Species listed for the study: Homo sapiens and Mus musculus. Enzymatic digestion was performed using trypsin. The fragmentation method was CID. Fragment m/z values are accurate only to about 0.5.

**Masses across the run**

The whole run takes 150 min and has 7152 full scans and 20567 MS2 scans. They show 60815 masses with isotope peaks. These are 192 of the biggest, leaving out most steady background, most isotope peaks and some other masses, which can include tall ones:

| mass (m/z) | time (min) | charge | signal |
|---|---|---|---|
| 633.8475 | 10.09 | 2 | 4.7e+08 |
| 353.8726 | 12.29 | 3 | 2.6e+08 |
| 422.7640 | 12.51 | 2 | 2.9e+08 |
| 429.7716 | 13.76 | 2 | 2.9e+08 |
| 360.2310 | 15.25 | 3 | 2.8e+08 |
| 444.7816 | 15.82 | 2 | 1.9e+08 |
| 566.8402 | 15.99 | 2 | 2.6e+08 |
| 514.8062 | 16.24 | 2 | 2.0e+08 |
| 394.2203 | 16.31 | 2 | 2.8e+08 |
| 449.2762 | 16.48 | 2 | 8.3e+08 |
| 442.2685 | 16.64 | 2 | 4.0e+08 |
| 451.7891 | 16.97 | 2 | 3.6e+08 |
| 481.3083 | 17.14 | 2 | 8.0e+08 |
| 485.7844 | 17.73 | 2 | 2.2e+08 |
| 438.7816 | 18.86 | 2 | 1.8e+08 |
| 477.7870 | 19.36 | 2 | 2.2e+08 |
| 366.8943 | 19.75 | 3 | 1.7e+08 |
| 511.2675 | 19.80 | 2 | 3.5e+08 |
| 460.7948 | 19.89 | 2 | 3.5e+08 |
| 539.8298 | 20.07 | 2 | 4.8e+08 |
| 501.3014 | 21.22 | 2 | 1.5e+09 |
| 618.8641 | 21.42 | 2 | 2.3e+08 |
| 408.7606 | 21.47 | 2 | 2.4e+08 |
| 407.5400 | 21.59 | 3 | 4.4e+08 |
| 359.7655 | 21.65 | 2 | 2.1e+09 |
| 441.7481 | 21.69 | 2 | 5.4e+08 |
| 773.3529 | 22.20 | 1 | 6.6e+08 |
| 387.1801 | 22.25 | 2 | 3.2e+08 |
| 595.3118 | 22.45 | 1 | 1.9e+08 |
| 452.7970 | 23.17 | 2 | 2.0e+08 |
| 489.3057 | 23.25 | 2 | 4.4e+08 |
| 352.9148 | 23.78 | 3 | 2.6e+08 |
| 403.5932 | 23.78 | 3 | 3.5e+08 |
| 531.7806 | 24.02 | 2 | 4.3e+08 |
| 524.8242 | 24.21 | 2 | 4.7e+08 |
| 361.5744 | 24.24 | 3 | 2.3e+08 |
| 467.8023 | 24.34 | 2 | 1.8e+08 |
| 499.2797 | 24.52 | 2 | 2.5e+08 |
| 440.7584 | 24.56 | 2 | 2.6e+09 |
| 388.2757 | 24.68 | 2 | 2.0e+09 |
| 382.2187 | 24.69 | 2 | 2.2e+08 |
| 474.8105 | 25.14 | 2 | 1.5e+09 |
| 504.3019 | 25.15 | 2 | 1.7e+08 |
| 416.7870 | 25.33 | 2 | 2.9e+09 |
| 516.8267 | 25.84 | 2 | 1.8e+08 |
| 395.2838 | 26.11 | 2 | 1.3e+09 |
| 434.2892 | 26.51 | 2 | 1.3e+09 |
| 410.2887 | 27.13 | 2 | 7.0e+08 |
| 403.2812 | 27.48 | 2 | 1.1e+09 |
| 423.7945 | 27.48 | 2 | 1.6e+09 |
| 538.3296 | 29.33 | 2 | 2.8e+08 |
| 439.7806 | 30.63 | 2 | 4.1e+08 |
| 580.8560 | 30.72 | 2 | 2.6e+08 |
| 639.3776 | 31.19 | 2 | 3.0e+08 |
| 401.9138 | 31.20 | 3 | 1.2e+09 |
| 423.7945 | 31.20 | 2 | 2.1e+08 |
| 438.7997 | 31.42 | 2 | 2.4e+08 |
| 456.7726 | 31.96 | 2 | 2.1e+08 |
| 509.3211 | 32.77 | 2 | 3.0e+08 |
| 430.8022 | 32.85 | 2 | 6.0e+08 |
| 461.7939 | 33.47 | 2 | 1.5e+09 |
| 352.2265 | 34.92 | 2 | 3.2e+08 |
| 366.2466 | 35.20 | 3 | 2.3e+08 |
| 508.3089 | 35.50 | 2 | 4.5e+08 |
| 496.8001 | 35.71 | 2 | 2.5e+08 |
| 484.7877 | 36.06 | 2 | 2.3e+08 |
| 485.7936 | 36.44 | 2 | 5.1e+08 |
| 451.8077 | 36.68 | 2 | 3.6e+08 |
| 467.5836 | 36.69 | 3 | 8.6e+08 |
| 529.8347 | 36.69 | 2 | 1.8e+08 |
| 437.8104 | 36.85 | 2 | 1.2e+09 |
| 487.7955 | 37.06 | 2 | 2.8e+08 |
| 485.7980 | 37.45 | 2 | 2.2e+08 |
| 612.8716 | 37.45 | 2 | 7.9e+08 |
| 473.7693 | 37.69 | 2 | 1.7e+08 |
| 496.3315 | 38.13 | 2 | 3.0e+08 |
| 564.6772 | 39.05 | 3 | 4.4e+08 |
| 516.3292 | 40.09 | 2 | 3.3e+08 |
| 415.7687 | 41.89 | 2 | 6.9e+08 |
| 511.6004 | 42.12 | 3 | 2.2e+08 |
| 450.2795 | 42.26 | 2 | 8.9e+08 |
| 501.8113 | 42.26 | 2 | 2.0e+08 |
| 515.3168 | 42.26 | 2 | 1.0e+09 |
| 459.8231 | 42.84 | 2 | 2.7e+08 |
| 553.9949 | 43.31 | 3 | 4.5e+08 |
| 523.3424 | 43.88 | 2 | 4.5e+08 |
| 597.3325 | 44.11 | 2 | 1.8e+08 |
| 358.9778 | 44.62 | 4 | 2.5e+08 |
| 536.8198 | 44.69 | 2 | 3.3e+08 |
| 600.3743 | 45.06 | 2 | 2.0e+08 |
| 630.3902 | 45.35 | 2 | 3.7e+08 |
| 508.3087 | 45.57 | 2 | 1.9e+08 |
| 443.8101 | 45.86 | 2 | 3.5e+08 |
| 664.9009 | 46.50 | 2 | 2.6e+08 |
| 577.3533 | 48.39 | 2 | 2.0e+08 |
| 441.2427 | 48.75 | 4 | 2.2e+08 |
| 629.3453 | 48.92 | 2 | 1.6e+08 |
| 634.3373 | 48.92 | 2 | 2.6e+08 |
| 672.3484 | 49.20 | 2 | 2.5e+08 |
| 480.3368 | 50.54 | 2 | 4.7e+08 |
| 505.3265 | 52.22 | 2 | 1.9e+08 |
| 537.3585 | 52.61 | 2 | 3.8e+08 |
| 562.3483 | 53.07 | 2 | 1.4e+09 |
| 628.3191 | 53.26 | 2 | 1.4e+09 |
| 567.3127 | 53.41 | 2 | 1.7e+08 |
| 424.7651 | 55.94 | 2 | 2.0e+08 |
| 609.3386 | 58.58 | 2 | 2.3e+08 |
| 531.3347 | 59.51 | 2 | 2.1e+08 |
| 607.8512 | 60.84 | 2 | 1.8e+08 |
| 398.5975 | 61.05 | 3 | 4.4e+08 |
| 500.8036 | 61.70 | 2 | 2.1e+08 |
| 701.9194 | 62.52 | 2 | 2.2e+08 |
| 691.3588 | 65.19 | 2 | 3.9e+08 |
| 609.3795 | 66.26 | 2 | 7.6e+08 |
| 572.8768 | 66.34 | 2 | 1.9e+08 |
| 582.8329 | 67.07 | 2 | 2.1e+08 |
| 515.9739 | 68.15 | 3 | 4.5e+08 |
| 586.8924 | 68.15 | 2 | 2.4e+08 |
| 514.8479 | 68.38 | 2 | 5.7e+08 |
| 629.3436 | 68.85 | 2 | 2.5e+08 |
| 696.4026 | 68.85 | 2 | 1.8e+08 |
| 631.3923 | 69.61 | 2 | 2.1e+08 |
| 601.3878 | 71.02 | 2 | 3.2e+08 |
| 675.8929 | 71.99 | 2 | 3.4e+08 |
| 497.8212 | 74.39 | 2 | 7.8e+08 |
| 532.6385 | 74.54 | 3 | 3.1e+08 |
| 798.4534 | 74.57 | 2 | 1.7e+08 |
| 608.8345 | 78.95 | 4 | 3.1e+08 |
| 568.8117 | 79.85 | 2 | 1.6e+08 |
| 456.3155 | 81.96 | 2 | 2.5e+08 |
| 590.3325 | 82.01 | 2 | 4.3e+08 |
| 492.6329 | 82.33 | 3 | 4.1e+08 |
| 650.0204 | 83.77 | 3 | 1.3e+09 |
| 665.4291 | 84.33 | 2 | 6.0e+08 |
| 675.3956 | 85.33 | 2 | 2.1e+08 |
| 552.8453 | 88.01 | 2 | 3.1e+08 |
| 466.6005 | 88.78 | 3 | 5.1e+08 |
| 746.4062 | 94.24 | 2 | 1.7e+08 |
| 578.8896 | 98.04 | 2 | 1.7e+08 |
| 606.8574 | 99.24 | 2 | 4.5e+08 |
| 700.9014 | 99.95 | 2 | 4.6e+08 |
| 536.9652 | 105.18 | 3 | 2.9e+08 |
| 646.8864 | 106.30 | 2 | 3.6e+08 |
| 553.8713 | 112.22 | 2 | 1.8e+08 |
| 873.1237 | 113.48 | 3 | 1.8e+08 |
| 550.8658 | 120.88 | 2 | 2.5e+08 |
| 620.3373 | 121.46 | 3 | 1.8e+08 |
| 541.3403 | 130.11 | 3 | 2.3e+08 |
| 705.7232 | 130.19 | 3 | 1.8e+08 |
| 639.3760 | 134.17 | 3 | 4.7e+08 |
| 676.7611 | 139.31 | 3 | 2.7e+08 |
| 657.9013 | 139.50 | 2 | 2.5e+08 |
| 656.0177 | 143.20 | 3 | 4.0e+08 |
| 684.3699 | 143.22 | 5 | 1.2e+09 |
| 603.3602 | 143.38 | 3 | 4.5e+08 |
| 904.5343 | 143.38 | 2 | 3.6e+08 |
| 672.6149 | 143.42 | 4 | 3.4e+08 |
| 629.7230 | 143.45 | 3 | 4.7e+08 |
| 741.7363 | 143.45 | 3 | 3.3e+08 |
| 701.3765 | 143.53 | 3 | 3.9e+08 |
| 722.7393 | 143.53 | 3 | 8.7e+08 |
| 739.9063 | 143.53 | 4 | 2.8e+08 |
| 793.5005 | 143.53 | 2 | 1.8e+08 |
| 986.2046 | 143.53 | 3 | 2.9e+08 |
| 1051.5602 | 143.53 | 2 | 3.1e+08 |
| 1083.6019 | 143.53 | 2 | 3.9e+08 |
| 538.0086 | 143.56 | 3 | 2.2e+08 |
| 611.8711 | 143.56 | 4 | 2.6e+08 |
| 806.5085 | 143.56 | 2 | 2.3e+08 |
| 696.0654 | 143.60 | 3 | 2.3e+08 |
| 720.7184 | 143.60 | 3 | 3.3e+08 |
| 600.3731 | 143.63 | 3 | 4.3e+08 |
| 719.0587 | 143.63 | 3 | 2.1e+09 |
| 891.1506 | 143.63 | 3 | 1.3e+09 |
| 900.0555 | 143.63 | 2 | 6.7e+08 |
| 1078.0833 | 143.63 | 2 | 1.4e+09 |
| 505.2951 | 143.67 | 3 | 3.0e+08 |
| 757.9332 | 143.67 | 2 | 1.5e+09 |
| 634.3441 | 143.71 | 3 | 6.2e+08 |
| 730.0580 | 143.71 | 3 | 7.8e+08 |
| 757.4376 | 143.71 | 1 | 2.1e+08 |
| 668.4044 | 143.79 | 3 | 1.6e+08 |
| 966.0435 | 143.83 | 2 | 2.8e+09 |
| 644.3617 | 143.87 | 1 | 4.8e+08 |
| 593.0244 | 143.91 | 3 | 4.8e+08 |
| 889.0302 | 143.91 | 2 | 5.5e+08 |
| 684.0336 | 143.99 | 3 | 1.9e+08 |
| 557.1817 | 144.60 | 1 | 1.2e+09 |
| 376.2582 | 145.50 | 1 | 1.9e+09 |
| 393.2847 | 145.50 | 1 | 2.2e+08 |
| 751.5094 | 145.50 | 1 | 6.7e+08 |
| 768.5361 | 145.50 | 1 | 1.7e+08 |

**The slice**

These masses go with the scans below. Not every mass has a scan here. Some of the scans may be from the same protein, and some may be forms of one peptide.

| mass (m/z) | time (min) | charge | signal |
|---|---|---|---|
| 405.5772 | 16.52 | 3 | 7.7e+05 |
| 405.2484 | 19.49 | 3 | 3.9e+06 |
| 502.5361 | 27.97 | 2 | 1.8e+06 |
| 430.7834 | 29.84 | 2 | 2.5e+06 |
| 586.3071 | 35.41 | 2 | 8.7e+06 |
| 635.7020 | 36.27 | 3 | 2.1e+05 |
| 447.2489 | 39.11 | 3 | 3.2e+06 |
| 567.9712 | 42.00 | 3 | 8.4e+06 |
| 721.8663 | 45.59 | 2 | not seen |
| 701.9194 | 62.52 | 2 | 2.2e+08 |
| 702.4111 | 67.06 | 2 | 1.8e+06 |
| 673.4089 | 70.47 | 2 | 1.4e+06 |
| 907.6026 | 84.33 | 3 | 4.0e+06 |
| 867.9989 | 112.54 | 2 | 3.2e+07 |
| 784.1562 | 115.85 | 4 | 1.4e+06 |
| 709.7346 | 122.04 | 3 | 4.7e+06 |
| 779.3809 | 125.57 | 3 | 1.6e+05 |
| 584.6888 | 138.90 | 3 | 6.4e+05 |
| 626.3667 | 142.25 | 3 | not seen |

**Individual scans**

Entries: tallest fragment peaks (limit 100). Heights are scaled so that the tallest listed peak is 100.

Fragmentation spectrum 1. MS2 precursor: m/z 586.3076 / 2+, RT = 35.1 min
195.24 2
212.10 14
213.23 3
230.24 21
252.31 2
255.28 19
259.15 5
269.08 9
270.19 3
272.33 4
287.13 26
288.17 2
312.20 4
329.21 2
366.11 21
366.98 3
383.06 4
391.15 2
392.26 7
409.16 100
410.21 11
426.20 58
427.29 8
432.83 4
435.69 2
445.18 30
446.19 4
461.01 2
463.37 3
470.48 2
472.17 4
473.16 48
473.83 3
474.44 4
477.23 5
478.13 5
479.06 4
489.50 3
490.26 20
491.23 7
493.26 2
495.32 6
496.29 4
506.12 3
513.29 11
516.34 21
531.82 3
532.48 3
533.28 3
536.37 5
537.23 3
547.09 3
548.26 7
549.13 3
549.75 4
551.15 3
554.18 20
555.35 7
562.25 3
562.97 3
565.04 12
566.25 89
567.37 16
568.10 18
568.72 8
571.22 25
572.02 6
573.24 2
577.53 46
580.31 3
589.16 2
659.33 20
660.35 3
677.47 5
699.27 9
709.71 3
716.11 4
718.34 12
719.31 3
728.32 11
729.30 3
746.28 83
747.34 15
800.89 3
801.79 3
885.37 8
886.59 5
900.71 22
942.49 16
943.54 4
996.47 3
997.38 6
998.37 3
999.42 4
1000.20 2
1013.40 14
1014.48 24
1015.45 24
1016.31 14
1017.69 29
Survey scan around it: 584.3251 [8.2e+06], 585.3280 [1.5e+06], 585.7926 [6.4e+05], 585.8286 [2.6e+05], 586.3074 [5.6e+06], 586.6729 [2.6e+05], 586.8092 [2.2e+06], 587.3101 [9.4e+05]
Top candidate: [+229.1629]-GWDASPGPR [0.99]
Protein: Proline-rich transmembrane protein 3 (Prrt3, Q6PE13)
Peak assignments: 329.21 [y3], 426.20 [y4], 513.29 [y5], 699.27 [y7], 885.37 [y8], 287.13 [b1], 473.16 [b2], 659.33 [b4], 746.28 [b5], 997.38 [b8], 409.16 [y4-NH3], 728.32 [b5-H2O], 259.15 [a1], 445.18 [a2], 718.34 [a5], 577.53 [parent-H2O(2+)], 410.21 [y4-NH3 M+1], 427.29 [y4 M+1], 660.35 [b4 M+1], 729.30 [b5-H2O M+1], 747.34 [b5 M+1], 998.37 [b8 M+1]

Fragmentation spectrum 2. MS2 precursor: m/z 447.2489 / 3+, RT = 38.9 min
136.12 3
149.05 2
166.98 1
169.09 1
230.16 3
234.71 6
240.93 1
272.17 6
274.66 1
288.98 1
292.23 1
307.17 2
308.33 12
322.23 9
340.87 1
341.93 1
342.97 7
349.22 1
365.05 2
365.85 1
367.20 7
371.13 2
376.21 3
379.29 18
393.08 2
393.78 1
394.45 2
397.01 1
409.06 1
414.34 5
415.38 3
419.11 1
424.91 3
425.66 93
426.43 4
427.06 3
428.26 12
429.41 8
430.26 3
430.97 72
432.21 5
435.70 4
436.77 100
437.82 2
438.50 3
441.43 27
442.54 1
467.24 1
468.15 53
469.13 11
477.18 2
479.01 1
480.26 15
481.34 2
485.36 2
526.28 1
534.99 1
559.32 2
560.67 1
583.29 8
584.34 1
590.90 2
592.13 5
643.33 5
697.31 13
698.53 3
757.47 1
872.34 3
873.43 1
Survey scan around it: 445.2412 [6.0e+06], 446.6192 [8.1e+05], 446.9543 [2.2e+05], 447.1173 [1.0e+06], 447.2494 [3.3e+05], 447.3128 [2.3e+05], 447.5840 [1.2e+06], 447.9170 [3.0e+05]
Top candidate: [+229.1629]-HLYNDPVPR [0.99]
Protein: Cyclin-dependent kinase-like 5 (Cdkl5, Q3UTQ8)
Peak assignments: 272.17 [y2], 468.15 [y4], 234.71 [y4(2+)], 583.29 [y5], 697.31 [y6], 430.97 [y7(2+)], 367.20 [b1], 480.26 [b2], 643.33 [b3], 322.23 [b3(2+)], 379.29 [b4(2+)], 872.34 [b5], 436.77 [b5(2+)], 485.36 [b6(2+)], 441.43 [parent-H2O(3+)], 136.12 [imm. Y], 469.13 [y4 M+1], 481.34 [b2 M+1], 584.34 [y5 M+1], 873.43 [b5 M+1]

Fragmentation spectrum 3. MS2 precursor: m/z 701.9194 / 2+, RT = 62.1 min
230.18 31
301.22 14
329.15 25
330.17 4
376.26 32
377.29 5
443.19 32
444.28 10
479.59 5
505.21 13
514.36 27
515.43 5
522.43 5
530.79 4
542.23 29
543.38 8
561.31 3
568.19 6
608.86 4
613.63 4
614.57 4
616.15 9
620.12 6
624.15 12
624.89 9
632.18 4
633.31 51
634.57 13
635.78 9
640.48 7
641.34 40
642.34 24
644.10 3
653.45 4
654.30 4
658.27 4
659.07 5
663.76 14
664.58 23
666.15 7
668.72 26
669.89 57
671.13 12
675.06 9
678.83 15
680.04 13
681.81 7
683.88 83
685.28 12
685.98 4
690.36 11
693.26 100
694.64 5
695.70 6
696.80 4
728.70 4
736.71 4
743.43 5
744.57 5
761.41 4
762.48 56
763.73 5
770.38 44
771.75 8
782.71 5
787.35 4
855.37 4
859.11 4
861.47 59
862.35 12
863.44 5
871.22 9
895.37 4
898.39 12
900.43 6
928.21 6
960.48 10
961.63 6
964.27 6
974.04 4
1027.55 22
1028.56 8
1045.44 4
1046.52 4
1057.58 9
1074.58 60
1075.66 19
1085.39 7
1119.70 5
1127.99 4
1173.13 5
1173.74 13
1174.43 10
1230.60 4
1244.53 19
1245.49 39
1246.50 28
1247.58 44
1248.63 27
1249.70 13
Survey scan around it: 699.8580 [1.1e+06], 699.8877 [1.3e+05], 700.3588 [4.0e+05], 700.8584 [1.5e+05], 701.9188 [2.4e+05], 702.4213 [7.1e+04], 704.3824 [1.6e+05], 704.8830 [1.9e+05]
Top candidate: [+229.1629]-VNVVEQEK[+229.1629] [0.99]
Protein: Alpha-enolase (Eno1, P17182)
Peak assignments: 376.26 [y1], 505.21 [y2], 633.31 [y3], 762.48 [y4], 861.47 [y5], 960.48 [y6], 1074.58 [y7], 329.15 [b1], 443.19 [b2], 542.23 [b3], 641.34 [b4], 770.38 [b5], 898.39 [b6], 1027.55 [b7], 301.22 [a1], 514.36 [a3], 693.26 [parent-H2O(2+)], 377.29 [y1 M+1], 444.28 [b2 M+1], 543.38 [b3 M+1], 862.35 [y5 M+1], 961.63 [y6 M+1], 1028.56 [b7 M+1], 1075.66 [y7 M+1]

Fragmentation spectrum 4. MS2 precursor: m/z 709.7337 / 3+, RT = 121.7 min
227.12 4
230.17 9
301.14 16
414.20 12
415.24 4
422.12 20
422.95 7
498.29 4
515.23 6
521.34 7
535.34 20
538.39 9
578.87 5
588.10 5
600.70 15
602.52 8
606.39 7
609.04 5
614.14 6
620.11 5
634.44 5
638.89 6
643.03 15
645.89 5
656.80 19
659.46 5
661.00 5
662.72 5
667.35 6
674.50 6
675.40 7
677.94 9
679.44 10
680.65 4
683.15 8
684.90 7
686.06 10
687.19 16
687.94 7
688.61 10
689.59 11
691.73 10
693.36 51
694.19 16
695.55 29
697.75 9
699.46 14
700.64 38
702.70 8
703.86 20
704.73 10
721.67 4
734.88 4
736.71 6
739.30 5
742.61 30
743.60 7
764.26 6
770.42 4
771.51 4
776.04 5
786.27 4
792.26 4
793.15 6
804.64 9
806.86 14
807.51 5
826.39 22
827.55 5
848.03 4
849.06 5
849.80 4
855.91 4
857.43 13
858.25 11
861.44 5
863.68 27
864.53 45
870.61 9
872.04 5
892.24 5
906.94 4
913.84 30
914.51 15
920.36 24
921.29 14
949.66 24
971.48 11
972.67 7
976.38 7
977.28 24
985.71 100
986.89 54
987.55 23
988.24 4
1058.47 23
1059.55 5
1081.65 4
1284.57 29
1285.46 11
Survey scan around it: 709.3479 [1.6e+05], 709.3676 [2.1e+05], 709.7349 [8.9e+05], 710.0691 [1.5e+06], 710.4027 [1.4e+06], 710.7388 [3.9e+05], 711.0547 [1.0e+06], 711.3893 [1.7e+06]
Top candidate: [+229.1629]-AIWSRPESTQVQNILR [0.99]
Protein: Geranylgeranyl pyrophosphate synthase (Ggps1, Q9WTN0)
Peak assignments: 515.23 [y4], 870.61 [y7], 971.48 [y8], 1058.47 [y9], 1284.57 [y11], 643.03 [y11(2+)], 764.26 [y13(2+)], 857.43 [y14(2+)], 913.84 [y15(2+)], 301.14 [b1], 414.20 [b2], 687.19 [b4], 422.12 [b5(2+)], 535.34 [b7(2+)], 578.87 [b8(2+)], 693.36 [b10(2+)], 806.86 [b12(2+)], 920.36 [b14(2+)], 977.28 [b15(2+)], 826.39 [b5-NH3], 742.61 [b11(2+) or y6], 703.86 [parent-H2O(3+)], 415.24 [b2 M+1], 827.55 [b5-NH3 M+1], 972.67 [y8 M+1], 1059.55 [y9 M+1], 1285.46 [y11 M+1]

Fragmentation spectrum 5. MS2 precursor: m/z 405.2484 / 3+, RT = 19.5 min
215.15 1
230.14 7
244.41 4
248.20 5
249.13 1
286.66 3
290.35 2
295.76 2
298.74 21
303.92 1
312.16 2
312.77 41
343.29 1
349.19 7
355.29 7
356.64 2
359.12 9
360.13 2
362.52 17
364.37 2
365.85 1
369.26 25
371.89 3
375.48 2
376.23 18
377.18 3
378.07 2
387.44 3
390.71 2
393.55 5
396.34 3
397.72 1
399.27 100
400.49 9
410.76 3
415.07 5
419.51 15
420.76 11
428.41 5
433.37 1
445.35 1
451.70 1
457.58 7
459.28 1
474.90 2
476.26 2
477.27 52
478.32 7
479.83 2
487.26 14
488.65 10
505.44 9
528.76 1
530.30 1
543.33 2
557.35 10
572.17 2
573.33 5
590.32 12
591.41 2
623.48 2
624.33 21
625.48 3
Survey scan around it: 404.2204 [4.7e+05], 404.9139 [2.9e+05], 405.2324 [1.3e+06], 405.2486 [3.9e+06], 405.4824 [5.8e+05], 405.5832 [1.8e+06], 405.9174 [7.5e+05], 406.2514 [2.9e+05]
Top candidate: [+229.1629]-GEAHLTK[+229.1629] [0.98]
Protein: Protocadherin 10 (Pcdh10, E9PXQ7)
Peak assignments: 376.23 [y1], 477.27 [y2], 590.32 [y3], 364.37 [y4(2+)], 487.26 [b3], 624.33 [b4], 312.77 [b4(2+)], 369.26 [b5(2+)], 359.12 [y1-NH3], 573.33 [y3-NH3], 399.27 [parent-H2O(3+)], 360.13 [y1-NH3 M+1], 377.18 [y1 M+1], 478.32 [y2 M+1], 591.41 [y3 M+1], 625.48 [b4 M+1]

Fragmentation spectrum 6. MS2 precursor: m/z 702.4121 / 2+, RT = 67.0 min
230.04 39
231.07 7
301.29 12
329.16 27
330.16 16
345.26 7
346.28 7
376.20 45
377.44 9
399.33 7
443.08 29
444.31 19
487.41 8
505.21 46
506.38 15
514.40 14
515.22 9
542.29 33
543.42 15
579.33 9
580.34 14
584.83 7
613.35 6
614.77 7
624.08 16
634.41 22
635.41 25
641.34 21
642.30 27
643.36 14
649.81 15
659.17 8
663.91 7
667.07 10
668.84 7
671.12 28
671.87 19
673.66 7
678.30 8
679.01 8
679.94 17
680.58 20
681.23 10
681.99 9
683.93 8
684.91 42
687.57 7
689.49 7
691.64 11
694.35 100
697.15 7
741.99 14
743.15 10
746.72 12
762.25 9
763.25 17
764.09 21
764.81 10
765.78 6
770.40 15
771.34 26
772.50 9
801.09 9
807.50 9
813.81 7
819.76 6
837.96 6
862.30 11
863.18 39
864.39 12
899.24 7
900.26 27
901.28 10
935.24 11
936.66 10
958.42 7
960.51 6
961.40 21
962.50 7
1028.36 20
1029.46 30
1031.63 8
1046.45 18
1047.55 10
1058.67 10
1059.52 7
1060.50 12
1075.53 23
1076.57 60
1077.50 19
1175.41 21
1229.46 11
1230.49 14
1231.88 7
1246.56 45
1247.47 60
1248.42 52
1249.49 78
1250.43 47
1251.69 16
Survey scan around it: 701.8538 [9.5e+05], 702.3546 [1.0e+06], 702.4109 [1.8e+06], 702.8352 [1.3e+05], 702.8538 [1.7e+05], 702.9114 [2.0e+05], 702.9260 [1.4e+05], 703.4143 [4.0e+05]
Relative to scan 3, the neutral mass is about 0.99 Da heavier. The peaks in common include scan 3's b1, b2, b3, b4, b5, y1 and y2.
Top candidate: [+229.1629]-VNVVEQ[+0.9840]EK[+229.1629] [0.98]
Protein: Alpha-enolase (Eno1, P17182)
Peak assignments: 376.20 [y1], 505.21 [y2], 634.41 [y3], 763.25 [y4], 862.30 [y5], 961.40 [y6], 1075.53 [y7], 329.16 [b1], 443.08 [b2], 542.29 [b3], 641.34 [b4], 770.40 [b5], 613.35 [a4], 694.35 [parent-NH3(2+)], 506.38 [y2 M+1], 543.42 [b3 M+1], 962.50 [y6 M+1]

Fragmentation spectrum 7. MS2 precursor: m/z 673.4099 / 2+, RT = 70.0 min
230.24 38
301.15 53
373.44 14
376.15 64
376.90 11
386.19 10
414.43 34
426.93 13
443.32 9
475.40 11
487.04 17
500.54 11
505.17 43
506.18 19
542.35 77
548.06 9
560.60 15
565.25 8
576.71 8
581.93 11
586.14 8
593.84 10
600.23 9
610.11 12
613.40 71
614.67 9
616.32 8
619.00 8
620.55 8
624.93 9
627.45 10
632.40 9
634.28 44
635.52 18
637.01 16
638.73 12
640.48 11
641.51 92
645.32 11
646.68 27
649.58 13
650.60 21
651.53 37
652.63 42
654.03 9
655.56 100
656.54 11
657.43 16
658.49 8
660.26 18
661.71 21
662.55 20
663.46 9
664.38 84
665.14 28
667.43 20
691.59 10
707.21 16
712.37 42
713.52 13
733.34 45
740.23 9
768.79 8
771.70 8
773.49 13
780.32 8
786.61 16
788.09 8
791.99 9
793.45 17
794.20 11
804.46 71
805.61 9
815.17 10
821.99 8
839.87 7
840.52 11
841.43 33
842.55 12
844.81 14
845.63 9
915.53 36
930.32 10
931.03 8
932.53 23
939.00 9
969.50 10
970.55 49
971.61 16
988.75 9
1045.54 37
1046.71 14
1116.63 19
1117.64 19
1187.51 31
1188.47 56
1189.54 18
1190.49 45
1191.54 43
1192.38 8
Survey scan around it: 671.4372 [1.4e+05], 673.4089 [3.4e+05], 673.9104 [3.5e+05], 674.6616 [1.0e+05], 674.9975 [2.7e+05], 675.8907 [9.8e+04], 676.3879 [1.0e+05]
Top candidate: [+229.1629]-IAQAVEEK[+229.1629] [0.85]; [+229.1629]-AIQAVEEK[+229.1629] [0.15]
Protein: a variant or close relative of Alpha-enolase (Eno1, P17182)
Peak assignments, assuming the first: 376.15 [y1], 505.17 [y2], 634.28 [y3], 733.34 [y4], 804.46 [y5], 932.53 [y6], 414.43 [b2], 542.35 [b3], 613.40 [b4], 712.37 [b5], 841.43 [b6], 970.55 [b7], 616.32 [y3-H2O], 386.19 [a2], 664.38 [parent-H2O(2+)], 506.18 [y2 M+1], 713.52 [b5 M+1], 805.61 [y5 M+1], 842.55 [b6 M+1], 971.61 [b7 M+1]

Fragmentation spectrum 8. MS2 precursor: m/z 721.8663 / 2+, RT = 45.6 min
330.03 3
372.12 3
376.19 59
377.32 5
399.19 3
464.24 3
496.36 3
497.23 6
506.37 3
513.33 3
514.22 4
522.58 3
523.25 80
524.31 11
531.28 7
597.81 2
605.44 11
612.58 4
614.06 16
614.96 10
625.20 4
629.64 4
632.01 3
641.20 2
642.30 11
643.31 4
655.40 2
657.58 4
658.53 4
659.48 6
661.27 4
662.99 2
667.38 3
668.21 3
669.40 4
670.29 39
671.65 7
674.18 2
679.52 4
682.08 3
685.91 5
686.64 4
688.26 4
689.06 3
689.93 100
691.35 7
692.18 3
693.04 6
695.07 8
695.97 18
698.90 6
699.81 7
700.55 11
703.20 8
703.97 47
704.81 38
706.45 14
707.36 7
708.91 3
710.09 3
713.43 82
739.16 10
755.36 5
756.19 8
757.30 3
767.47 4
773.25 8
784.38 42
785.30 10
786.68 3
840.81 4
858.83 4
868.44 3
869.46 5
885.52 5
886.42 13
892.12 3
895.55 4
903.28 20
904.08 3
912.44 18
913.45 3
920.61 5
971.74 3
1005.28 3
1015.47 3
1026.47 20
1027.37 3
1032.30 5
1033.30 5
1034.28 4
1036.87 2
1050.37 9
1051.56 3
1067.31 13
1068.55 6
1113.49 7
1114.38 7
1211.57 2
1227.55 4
Top candidate: TNNSNQNFFK[+229.1629] [0.99]
Protein: General vesicular transport factor p115 (Uso1, Q9Z1Z0)
Peak assignments: 376.19 [y1], 523.25 [y2], 670.29 [y3], 784.38 [y4], 912.44 [y5], 1026.47 [y6], 1113.49 [y7], 1227.55 [y8], 330.03 [b3], 531.28 [b5], 773.25 [b7], 1067.31 [b9], 605.44 [y8-H2O(2+)], 641.20 [b6-H2O], 756.19 [b7-NH3], 903.28 [b8-NH3], 1050.37 [b9-NH3], 377.32 [y1 M+1], 524.31 [y2 M+1], 757.30 [b7-NH3 M+1], 785.30 [y4 M+1], 904.08 [b8-NH3 M+1], 913.45 [y5 M+1], 1027.37 [y6 M+1], 1051.56 [b9-NH3 M+1]

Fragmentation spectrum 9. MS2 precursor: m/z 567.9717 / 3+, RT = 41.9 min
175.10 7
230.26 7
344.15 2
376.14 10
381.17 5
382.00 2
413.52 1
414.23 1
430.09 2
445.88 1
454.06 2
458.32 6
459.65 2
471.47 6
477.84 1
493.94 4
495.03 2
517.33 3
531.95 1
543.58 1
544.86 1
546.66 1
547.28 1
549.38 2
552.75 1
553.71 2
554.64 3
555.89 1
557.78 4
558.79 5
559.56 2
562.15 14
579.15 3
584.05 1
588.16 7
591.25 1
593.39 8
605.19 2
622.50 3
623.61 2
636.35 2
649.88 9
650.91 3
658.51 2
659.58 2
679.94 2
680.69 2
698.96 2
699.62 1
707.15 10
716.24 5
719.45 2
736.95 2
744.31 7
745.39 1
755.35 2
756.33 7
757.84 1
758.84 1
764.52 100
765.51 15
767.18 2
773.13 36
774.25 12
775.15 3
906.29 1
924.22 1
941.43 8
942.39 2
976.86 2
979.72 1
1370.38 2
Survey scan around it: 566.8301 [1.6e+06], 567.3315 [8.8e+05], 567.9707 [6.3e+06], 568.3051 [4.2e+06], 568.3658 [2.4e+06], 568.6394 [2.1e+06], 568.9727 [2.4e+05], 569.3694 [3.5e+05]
Top candidate: [+229.1629]-NNFRPQQALNDR [0.99]
Protein: Receptor-type tyrosine-protein phosphatase gamma (Ptprg, Q05909)
Peak assignments: 175.10 [y1], 517.33 [y4], 716.24 [y6], 941.43 [y8], 471.47 [y8(2+)], 458.32 [b2], 381.17 [b4(2+)], 493.94 [b6(2+)], 557.78 [b7(2+)], 593.39 [b8(2+)], 649.88 [b9(2+)], 707.15 [b10(2+)], 764.52 [b11(2+)], 744.31 [b4-NH3], 562.15 [parent-H2O(3+)], 745.39 [b4-NH3 M+1], 942.39 [y8 M+1]

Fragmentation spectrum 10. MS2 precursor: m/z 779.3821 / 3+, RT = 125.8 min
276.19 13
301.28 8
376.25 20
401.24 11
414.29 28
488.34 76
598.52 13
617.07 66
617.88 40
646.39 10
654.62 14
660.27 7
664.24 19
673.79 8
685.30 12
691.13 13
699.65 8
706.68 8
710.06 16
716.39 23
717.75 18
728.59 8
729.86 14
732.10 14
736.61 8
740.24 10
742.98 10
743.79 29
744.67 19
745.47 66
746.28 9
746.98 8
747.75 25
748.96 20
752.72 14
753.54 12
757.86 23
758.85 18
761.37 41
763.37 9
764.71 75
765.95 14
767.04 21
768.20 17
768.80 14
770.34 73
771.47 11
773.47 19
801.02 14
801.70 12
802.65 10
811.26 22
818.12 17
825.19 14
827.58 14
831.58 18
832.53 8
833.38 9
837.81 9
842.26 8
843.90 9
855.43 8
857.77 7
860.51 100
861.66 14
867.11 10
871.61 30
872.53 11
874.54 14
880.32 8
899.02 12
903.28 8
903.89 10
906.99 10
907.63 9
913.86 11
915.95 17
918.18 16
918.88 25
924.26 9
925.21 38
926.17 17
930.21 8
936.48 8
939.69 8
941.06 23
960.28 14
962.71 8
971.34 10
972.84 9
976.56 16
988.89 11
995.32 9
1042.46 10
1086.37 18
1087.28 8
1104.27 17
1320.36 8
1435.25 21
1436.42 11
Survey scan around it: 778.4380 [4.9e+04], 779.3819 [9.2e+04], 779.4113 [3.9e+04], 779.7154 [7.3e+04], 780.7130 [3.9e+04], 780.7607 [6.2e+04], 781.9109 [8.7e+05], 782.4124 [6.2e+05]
Top candidate: [+229.1629]-ALPSFPTSEC[+57.0215]VSDVEPDTR [0.99]
Protein: ATP-dependent RNA helicase DDX54 (Ddx54, Q8K4L0)
Peak assignments: 276.19 [y2], 488.34 [y4], 716.39 [y6], 747.75 [y13(2+)], 301.28 [b1], 414.29 [b2], 745.47 [b5], 660.27 [b10(2+)], 710.06 [b11(2+)], 860.51 [b14(2+)], 925.21 [b15(2+)], 773.47 [parent-H2O(3+)], 746.28 [b5 M+1]

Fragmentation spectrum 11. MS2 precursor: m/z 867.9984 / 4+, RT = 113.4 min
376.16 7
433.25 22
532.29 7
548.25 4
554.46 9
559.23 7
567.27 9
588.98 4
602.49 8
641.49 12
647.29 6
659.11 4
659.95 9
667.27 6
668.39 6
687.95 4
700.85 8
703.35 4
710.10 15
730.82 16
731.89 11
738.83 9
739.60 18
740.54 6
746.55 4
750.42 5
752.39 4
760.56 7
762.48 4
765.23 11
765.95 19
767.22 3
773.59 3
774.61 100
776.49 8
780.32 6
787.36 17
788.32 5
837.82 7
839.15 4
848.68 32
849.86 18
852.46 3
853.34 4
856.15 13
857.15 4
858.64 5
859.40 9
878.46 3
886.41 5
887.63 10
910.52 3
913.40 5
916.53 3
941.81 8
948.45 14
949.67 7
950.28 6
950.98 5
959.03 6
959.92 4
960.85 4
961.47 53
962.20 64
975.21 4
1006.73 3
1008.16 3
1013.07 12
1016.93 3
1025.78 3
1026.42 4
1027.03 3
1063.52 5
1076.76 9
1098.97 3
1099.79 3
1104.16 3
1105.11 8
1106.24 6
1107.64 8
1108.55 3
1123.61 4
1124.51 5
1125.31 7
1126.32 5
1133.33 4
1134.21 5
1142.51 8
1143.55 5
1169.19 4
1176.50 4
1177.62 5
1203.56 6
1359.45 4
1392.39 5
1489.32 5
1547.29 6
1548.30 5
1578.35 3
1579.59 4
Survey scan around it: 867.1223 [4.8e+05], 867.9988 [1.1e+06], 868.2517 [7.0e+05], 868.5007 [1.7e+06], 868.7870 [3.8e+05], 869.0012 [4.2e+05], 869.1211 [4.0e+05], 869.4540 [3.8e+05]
Top candidate: [+229.1629]-K[+229.1629]TEVSEANTEPEPVK[+229.1629]PEGLVVN[+0.9840]GK[+229.1629] [0.98]
Protein: Beta-adducin (Add2, Q9QYB8)
Peak assignments: 376.16 [y1], 433.25 [y2], 548.25 [y3], 647.29 [y4], 859.40 [y6], 1142.51 [y9], 848.68 [y12(2+)], 961.47 [y14(2+)], 641.49 [y14(3+)], 1076.76 [y16(2+)], 1169.19 [y18(2+)], 567.27 [b6(2+)], 1203.56 [b7], 602.49 [b7(2+)], 710.10 [b9(2+)], 774.61 [b10(2+)], 887.63 [b12(2+)], 1013.07 [b22(3+)], 1547.29 [b23(2+)], 1143.55 [y9 M+1]

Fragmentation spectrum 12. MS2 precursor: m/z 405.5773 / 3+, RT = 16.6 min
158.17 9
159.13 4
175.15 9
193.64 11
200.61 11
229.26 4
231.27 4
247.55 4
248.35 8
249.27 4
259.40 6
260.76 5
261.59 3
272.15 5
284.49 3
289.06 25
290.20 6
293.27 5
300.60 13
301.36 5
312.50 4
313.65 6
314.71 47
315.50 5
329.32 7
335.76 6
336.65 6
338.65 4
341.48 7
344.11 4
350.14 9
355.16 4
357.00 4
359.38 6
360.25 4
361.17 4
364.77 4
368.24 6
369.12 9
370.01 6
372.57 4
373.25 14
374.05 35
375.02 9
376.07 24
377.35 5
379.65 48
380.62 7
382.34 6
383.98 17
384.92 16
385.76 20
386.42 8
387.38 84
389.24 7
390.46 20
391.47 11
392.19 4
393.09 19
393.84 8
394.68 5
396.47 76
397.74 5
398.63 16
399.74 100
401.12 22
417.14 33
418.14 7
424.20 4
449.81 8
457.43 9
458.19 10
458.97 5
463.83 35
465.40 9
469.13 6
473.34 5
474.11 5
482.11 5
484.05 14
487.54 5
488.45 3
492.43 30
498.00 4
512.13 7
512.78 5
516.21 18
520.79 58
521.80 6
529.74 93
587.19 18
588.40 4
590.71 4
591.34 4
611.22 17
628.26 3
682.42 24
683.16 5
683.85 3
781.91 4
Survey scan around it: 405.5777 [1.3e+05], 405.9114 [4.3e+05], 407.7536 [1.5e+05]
Top candidate: [+229.1629]-RLEAVQGGR [0.99]
Protein: Serine-rich coiled-coil domain-containing protein 1 (Ccser1, Q8C0C4)
Peak assignments: 175.15 [y1], 289.06 [y3], 417.14 [y4], 516.21 [y5], 587.19 [y6], 193.64 [b1(2+)], 628.26 [b3], 314.71 [b3(2+)], 463.83 [b6(2+)], 492.43 [b7(2+)], 520.79 [b8(2+)], 611.22 [b3-NH3], 418.14 [y4 M+1]

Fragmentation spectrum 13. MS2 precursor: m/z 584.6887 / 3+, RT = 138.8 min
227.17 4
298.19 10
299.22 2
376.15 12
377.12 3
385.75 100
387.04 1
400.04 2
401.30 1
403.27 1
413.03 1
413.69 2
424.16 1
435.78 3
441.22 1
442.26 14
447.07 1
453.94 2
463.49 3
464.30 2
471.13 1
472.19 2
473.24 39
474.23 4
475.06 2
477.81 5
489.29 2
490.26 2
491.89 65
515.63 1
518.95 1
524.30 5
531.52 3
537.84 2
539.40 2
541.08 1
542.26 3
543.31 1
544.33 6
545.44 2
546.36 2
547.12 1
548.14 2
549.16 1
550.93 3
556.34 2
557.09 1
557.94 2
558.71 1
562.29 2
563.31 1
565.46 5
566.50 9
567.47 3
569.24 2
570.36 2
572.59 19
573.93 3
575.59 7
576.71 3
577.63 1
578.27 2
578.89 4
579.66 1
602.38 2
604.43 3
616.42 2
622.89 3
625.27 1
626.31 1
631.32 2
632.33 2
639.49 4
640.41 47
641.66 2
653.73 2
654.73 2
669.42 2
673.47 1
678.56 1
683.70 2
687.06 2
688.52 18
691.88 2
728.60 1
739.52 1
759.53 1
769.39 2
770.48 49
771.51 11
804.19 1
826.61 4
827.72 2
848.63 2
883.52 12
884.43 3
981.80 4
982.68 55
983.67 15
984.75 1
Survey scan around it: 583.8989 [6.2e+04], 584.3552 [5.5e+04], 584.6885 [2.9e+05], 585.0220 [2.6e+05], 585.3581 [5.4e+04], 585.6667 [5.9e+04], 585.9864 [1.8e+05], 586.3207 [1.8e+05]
Top candidate: [+229.1629]-IIC[+57.0215]PIGVPEAPK[+229.1629] [0.99]
Protein: Bromodomain PHD finger transcription factor (Bptf, A2A654)
Peak assignments: 376.15 [y1], 473.24 [y2], 544.33 [y3], 770.48 [y5], 385.75 [y5(2+)], 826.61 [b5], 883.52 [b6], 442.26 [b6(2+)], 982.68 [b7], 491.89 [b7(2+)], 640.41 [b10(2+)], 377.12 [y1 M+1], 474.23 [y2 M+1], 545.44 [y3 M+1], 771.51 [y5 M+1], 827.72 [b5 M+1], 884.43 [b6 M+1], 983.67 [b7 M+1]

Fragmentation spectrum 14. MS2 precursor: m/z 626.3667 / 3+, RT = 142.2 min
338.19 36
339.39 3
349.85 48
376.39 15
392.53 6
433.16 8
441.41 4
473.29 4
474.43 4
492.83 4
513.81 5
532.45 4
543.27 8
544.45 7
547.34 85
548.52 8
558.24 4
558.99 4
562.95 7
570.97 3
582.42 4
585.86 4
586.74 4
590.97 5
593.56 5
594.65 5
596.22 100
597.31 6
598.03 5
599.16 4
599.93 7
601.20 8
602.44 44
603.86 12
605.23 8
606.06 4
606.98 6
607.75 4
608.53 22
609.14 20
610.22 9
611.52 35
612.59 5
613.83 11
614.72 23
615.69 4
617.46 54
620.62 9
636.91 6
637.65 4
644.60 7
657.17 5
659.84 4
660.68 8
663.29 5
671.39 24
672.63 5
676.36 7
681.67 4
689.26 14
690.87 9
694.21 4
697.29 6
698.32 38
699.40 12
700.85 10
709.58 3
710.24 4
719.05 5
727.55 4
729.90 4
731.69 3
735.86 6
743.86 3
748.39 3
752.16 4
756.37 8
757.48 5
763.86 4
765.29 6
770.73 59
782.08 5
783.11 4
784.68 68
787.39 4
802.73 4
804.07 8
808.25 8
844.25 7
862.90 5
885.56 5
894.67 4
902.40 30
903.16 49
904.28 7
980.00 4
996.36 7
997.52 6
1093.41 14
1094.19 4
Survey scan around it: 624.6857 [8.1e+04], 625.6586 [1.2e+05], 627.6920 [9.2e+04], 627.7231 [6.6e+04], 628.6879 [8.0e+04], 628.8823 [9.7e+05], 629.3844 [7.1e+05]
Top candidate: [+229.1629]-SQLILPPPIHVDYR [0.95]
Protein: General transcription factor IIH subunit 3 (Gtf2h3, Q8VD76)
Peak assignments: 338.19 [y2], 689.26 [y5], 1093.41 [y9], 547.34 [y9(2+)], 603.86 [y10(2+)], 558.24 [b3], 671.39 [b4], 770.73 [b12(2+)], 620.62 [parent-H2O(3+)]

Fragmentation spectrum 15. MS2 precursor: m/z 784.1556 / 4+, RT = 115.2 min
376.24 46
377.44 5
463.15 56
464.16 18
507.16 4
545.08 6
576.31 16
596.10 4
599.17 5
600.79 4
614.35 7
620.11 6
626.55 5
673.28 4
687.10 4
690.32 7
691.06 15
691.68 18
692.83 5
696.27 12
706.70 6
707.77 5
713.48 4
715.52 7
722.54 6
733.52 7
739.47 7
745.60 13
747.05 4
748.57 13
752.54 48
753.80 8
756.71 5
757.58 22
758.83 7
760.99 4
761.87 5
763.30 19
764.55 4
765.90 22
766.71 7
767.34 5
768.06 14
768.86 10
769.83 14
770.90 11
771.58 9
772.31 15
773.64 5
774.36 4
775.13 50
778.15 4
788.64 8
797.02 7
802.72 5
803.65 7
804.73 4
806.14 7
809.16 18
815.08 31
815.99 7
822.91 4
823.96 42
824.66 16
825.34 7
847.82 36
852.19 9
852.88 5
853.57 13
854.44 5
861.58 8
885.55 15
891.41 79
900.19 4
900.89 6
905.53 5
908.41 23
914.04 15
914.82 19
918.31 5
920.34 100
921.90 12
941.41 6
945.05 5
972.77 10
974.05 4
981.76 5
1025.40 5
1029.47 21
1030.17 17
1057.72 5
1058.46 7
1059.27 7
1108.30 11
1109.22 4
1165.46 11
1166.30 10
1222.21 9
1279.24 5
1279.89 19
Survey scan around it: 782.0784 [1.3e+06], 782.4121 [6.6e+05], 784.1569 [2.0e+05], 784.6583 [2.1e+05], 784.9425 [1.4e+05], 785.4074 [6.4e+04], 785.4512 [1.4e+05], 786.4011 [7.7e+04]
Top candidate: [+229.1629]-SEVPERPNNC[+57.0215]YAGPSGLGTGGLDISK[+229.1629] [0.99]
Protein: Proline-rich transmembrane protein 3 (Prrt3, Q6PE13)
Peak assignments: 376.24 [y1], 463.15 [y2], 576.31 [y3], 941.41 [y17(2+)], 823.96 [b12(2+)], 900.89 [b14(2+)], 972.77 [b16(2+)], 1029.47 [b17(2+)], 1108.30 [b19(2+)], 1165.46 [b21(2+)], 1222.21 [b22(2+)], 1279.89 [b23(2+)], 788.64 [y21(3+) or b11(2+)], 861.58 [y6 or y16(2+)], 377.44 [y1 M+1], 464.16 [y2 M+1]

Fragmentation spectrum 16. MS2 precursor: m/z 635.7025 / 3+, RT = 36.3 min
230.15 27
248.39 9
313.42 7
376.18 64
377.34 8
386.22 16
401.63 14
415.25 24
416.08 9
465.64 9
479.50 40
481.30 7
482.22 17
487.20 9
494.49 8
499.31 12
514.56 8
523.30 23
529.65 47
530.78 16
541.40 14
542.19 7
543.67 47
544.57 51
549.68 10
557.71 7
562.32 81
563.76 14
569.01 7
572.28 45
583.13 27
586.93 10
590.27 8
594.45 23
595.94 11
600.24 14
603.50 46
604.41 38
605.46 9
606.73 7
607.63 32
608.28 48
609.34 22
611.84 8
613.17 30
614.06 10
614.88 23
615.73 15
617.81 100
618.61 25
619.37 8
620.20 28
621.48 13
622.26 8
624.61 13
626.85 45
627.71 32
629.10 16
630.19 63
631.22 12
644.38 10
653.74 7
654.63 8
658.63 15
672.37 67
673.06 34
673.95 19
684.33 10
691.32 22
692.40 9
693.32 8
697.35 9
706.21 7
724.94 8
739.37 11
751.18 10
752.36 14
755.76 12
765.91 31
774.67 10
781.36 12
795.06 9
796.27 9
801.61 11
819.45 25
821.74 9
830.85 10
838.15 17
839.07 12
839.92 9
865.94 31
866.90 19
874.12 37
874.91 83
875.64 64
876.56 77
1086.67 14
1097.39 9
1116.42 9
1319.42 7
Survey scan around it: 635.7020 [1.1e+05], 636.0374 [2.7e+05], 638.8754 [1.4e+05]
Top candidate: [+229.1629]-K[+229.1629]LEQEQEGEK[+229.1629] [0.98]
Protein: Beta-adducin (Add2, Q9QYB8)
Peak assignments: 376.18 [y1], 562.32 [y3], 691.32 [y4], 819.45 [y5], 603.50 [y8(2+)], 415.25 [b3(2+)], 479.50 [b4(2+)], 1086.67 [b5], 543.67 [b5(2+)], 608.28 [b6(2+)], 765.91 [b9(2+)], 801.61 [a3], 672.37 [b7(2+) or a2], 377.34 [y1 M+1], 692.40 [y4 M+1]

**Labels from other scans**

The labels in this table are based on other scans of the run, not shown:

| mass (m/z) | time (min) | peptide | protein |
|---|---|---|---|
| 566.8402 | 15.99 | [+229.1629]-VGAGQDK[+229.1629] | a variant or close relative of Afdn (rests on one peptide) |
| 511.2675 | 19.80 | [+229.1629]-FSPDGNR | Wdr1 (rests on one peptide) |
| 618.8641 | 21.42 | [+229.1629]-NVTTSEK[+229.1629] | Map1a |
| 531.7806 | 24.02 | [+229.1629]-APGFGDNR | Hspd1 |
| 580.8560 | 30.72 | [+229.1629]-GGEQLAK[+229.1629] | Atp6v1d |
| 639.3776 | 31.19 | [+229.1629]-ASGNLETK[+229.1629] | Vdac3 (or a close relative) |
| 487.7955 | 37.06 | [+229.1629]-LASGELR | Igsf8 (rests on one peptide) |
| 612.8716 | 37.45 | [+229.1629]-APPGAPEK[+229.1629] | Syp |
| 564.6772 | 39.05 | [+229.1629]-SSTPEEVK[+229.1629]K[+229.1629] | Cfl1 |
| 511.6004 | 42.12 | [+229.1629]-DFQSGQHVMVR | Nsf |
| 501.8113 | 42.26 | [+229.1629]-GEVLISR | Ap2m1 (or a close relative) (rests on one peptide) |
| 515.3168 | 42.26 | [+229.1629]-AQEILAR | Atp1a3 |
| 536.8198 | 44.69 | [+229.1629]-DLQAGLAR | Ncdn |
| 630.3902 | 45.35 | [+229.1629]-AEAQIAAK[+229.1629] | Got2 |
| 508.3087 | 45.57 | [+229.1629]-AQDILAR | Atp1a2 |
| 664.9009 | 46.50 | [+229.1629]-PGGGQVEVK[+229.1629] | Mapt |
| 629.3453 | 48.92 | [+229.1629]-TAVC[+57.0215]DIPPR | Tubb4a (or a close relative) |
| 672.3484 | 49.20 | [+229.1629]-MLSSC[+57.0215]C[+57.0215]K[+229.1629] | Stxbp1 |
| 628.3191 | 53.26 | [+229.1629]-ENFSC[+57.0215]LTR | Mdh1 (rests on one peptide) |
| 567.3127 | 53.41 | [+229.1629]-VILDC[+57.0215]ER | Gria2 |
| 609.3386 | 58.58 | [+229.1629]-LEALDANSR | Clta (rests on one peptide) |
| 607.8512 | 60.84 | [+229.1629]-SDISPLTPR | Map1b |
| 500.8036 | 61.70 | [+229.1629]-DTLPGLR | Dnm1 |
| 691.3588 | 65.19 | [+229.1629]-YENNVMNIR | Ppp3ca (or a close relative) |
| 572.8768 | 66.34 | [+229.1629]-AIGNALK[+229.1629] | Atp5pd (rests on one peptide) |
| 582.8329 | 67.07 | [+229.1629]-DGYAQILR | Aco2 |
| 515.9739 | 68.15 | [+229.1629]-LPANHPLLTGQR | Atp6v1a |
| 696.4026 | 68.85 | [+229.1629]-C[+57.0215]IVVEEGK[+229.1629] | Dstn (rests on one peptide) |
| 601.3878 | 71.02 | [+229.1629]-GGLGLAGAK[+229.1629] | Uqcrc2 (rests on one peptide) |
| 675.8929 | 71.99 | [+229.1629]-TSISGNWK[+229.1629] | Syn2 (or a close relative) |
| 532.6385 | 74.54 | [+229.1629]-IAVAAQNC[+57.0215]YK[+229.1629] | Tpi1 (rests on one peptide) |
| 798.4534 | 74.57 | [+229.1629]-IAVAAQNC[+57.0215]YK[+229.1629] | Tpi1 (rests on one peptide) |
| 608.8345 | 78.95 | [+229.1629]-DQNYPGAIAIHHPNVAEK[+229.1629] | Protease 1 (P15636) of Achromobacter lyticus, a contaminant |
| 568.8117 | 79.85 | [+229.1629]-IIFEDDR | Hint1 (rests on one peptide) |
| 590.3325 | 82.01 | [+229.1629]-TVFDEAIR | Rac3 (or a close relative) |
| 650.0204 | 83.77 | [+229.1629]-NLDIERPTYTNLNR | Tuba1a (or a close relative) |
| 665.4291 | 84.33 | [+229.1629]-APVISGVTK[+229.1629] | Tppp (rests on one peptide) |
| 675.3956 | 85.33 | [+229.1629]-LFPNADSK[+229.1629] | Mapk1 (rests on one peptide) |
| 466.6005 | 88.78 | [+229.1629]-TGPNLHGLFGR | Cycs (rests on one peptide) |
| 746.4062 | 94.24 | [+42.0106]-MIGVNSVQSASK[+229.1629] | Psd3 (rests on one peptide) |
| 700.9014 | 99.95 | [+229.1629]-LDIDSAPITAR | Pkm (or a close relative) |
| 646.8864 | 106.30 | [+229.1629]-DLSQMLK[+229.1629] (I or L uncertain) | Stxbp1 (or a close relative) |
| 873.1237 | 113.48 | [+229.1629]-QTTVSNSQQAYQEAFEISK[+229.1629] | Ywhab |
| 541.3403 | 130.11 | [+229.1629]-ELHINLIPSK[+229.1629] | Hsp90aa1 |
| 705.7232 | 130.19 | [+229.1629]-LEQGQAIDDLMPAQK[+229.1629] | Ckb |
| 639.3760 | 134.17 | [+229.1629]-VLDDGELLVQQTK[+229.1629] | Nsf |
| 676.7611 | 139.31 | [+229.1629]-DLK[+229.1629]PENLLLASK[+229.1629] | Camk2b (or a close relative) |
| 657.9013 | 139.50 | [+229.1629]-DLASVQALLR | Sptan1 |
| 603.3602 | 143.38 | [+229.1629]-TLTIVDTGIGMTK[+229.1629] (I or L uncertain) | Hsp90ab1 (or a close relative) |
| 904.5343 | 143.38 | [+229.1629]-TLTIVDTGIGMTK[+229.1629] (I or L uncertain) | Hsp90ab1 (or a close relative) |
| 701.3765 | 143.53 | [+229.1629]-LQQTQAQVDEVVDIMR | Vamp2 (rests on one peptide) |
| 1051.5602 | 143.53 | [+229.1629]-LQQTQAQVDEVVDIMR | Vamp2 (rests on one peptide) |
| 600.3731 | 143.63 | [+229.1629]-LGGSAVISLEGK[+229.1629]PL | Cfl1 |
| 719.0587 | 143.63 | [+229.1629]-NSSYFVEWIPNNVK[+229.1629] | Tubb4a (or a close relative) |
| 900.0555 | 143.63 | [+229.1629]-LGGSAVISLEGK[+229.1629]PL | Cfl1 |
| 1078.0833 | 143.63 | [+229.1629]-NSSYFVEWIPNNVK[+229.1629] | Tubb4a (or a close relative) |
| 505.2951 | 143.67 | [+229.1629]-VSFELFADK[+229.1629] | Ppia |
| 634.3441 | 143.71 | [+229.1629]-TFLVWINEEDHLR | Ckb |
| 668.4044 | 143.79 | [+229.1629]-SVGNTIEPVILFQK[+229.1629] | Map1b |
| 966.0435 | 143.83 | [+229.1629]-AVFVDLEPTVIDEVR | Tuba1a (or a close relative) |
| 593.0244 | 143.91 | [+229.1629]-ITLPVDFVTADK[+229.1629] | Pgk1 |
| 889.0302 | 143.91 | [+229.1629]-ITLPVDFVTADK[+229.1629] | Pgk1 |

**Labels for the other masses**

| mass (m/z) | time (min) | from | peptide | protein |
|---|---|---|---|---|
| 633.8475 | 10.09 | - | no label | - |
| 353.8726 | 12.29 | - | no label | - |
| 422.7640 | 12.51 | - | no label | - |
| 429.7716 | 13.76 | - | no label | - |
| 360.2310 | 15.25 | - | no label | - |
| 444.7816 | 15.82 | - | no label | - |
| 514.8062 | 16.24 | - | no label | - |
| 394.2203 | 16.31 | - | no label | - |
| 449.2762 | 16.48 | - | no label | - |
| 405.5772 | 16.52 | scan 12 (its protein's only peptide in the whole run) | [+229.1629]-RLEAVQGGR | Ccser1 (rests on one peptide) |
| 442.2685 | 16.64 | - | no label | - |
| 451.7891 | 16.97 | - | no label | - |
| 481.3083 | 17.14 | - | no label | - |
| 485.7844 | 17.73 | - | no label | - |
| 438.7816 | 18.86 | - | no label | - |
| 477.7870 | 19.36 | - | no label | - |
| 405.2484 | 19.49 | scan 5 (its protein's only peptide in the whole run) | [+229.1629]-GEAHLTK[+229.1629] | Pcdh10 (rests on one peptide) |
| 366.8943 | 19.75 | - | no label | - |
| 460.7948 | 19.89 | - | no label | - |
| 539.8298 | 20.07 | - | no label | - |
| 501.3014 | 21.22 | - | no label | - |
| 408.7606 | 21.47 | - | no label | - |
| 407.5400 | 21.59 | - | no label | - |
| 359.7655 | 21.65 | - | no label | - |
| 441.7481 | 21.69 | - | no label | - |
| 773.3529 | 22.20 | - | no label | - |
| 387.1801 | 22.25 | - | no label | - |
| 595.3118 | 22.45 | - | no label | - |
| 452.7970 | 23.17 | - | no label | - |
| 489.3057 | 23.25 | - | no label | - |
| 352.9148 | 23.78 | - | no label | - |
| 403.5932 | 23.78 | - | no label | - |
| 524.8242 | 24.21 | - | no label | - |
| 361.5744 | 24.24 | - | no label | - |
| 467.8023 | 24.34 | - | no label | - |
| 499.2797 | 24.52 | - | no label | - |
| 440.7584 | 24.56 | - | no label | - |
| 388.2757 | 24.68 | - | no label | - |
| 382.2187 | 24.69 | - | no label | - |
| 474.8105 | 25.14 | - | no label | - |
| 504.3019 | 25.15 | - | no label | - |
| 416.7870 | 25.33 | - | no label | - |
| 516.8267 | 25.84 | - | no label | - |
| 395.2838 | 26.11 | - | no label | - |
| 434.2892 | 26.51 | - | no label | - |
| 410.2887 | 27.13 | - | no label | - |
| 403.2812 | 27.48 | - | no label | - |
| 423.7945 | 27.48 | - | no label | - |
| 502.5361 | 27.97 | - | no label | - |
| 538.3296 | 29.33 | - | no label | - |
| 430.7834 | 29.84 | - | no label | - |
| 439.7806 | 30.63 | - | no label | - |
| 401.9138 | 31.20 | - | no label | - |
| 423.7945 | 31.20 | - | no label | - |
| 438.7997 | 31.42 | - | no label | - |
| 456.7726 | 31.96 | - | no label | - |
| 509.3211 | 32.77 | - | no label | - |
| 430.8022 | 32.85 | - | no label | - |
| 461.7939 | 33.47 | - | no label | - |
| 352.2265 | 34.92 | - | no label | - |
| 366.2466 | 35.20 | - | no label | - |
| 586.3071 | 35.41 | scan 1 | [+229.1629]-GWDASPGPR | Prrt3 |
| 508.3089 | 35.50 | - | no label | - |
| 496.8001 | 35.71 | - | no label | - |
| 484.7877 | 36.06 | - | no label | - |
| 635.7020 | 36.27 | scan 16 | [+229.1629]-K[+229.1629]LEQEQEGEK[+229.1629] | Add2 |
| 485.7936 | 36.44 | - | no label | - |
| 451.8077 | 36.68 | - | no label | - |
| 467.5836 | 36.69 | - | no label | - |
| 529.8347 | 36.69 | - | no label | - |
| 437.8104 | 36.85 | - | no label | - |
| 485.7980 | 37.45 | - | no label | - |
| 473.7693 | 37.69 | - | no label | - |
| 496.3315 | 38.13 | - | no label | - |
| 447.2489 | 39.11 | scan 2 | [+229.1629]-HLYNDPVPR | Cdkl5 |
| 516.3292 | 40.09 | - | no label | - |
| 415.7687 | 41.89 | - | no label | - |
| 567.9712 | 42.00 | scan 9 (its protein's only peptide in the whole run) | [+229.1629]-NNFRPQQALNDR | Ptprg (rests on one peptide) |
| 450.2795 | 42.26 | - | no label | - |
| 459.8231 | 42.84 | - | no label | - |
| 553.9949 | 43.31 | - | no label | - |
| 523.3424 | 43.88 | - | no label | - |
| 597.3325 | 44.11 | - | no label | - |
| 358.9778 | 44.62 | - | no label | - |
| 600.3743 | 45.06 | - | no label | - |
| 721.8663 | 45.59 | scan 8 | TNNSNQNFFK[+229.1629] | Uso1 |
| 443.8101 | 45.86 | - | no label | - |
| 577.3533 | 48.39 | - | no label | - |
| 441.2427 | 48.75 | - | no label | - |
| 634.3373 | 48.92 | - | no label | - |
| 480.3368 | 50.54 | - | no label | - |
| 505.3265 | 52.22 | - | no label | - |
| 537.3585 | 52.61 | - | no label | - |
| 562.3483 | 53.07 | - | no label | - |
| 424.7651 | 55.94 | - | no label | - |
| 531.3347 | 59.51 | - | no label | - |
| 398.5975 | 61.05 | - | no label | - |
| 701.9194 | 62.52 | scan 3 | [+229.1629]-VNVVEQEK[+229.1629] | Eno1 |
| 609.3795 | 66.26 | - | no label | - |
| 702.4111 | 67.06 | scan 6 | [+229.1629]-VNVVEQ[+0.9840]EK[+229.1629] | Eno1 |
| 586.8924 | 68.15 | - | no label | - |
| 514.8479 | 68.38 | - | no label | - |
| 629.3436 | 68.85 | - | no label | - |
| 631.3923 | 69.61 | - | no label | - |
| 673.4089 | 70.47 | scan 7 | [+229.1629]-IAQAVEEK[+229.1629] | a variant or close relative of Eno1 |
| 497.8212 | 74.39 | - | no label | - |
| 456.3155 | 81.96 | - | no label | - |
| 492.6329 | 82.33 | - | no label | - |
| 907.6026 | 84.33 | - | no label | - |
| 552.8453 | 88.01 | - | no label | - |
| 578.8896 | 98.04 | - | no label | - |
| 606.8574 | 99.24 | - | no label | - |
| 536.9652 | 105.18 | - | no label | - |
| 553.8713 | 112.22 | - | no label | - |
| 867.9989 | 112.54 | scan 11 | [+229.1629]-K[+229.1629]TEVSEANTEPEPVK[+229.1629]PEGLVVN[+0.9840]GK[+229.1629] | Add2 |
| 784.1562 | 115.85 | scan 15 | [+229.1629]-SEVPERPNNC[+57.0215]YAGPSGLGTGGLDISK[+229.1629] | Prrt3 |
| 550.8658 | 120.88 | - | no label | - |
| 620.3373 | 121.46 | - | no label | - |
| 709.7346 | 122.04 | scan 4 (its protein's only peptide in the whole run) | [+229.1629]-AIWSRPESTQVQNILR | Ggps1 (rests on one peptide) |
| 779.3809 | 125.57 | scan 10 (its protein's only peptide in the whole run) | [+229.1629]-ALPSFPTSEC[+57.0215]VSDVEPDTR | Ddx54 (rests on one peptide) |
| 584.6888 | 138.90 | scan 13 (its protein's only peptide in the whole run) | [+229.1629]-IIC[+57.0215]PIGVPEAPK[+229.1629] | Bptf (rests on one peptide) |
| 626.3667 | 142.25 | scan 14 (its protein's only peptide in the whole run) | [+229.1629]-SQLILPPPIHVDYR | Gtf2h3 (rests on one peptide) |
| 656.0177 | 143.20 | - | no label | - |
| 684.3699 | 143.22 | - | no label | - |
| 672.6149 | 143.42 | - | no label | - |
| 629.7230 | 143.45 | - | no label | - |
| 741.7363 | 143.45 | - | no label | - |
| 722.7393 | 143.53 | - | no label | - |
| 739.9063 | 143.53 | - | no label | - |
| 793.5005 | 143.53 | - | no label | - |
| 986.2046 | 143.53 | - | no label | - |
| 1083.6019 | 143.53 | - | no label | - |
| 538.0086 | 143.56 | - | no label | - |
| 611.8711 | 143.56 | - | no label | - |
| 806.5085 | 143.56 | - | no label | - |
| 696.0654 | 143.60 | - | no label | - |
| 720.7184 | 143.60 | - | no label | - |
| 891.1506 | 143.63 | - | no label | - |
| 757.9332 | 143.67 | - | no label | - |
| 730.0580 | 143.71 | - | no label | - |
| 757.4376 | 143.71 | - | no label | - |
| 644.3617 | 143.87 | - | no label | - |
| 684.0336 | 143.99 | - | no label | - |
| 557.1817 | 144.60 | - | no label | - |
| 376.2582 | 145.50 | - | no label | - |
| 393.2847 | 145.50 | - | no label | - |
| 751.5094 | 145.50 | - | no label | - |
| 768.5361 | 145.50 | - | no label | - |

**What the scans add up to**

- Scans 1 and 15: 2 peptides of Proline-rich transmembrane protein 3 (Prrt3, Q6PE13). These scans cover residues 620-628 and 717-742 of its 971 residues.
- Scans 3, 6 and 7: 2 peptides of Alpha-enolase (Eno1, P17182) or of its close relatives.
- Scans 11 and 16: 2 peptides of Beta-adducin (Add2, Q9QYB8). These scans cover residues 576-585 and 628-651 of its 725 residues.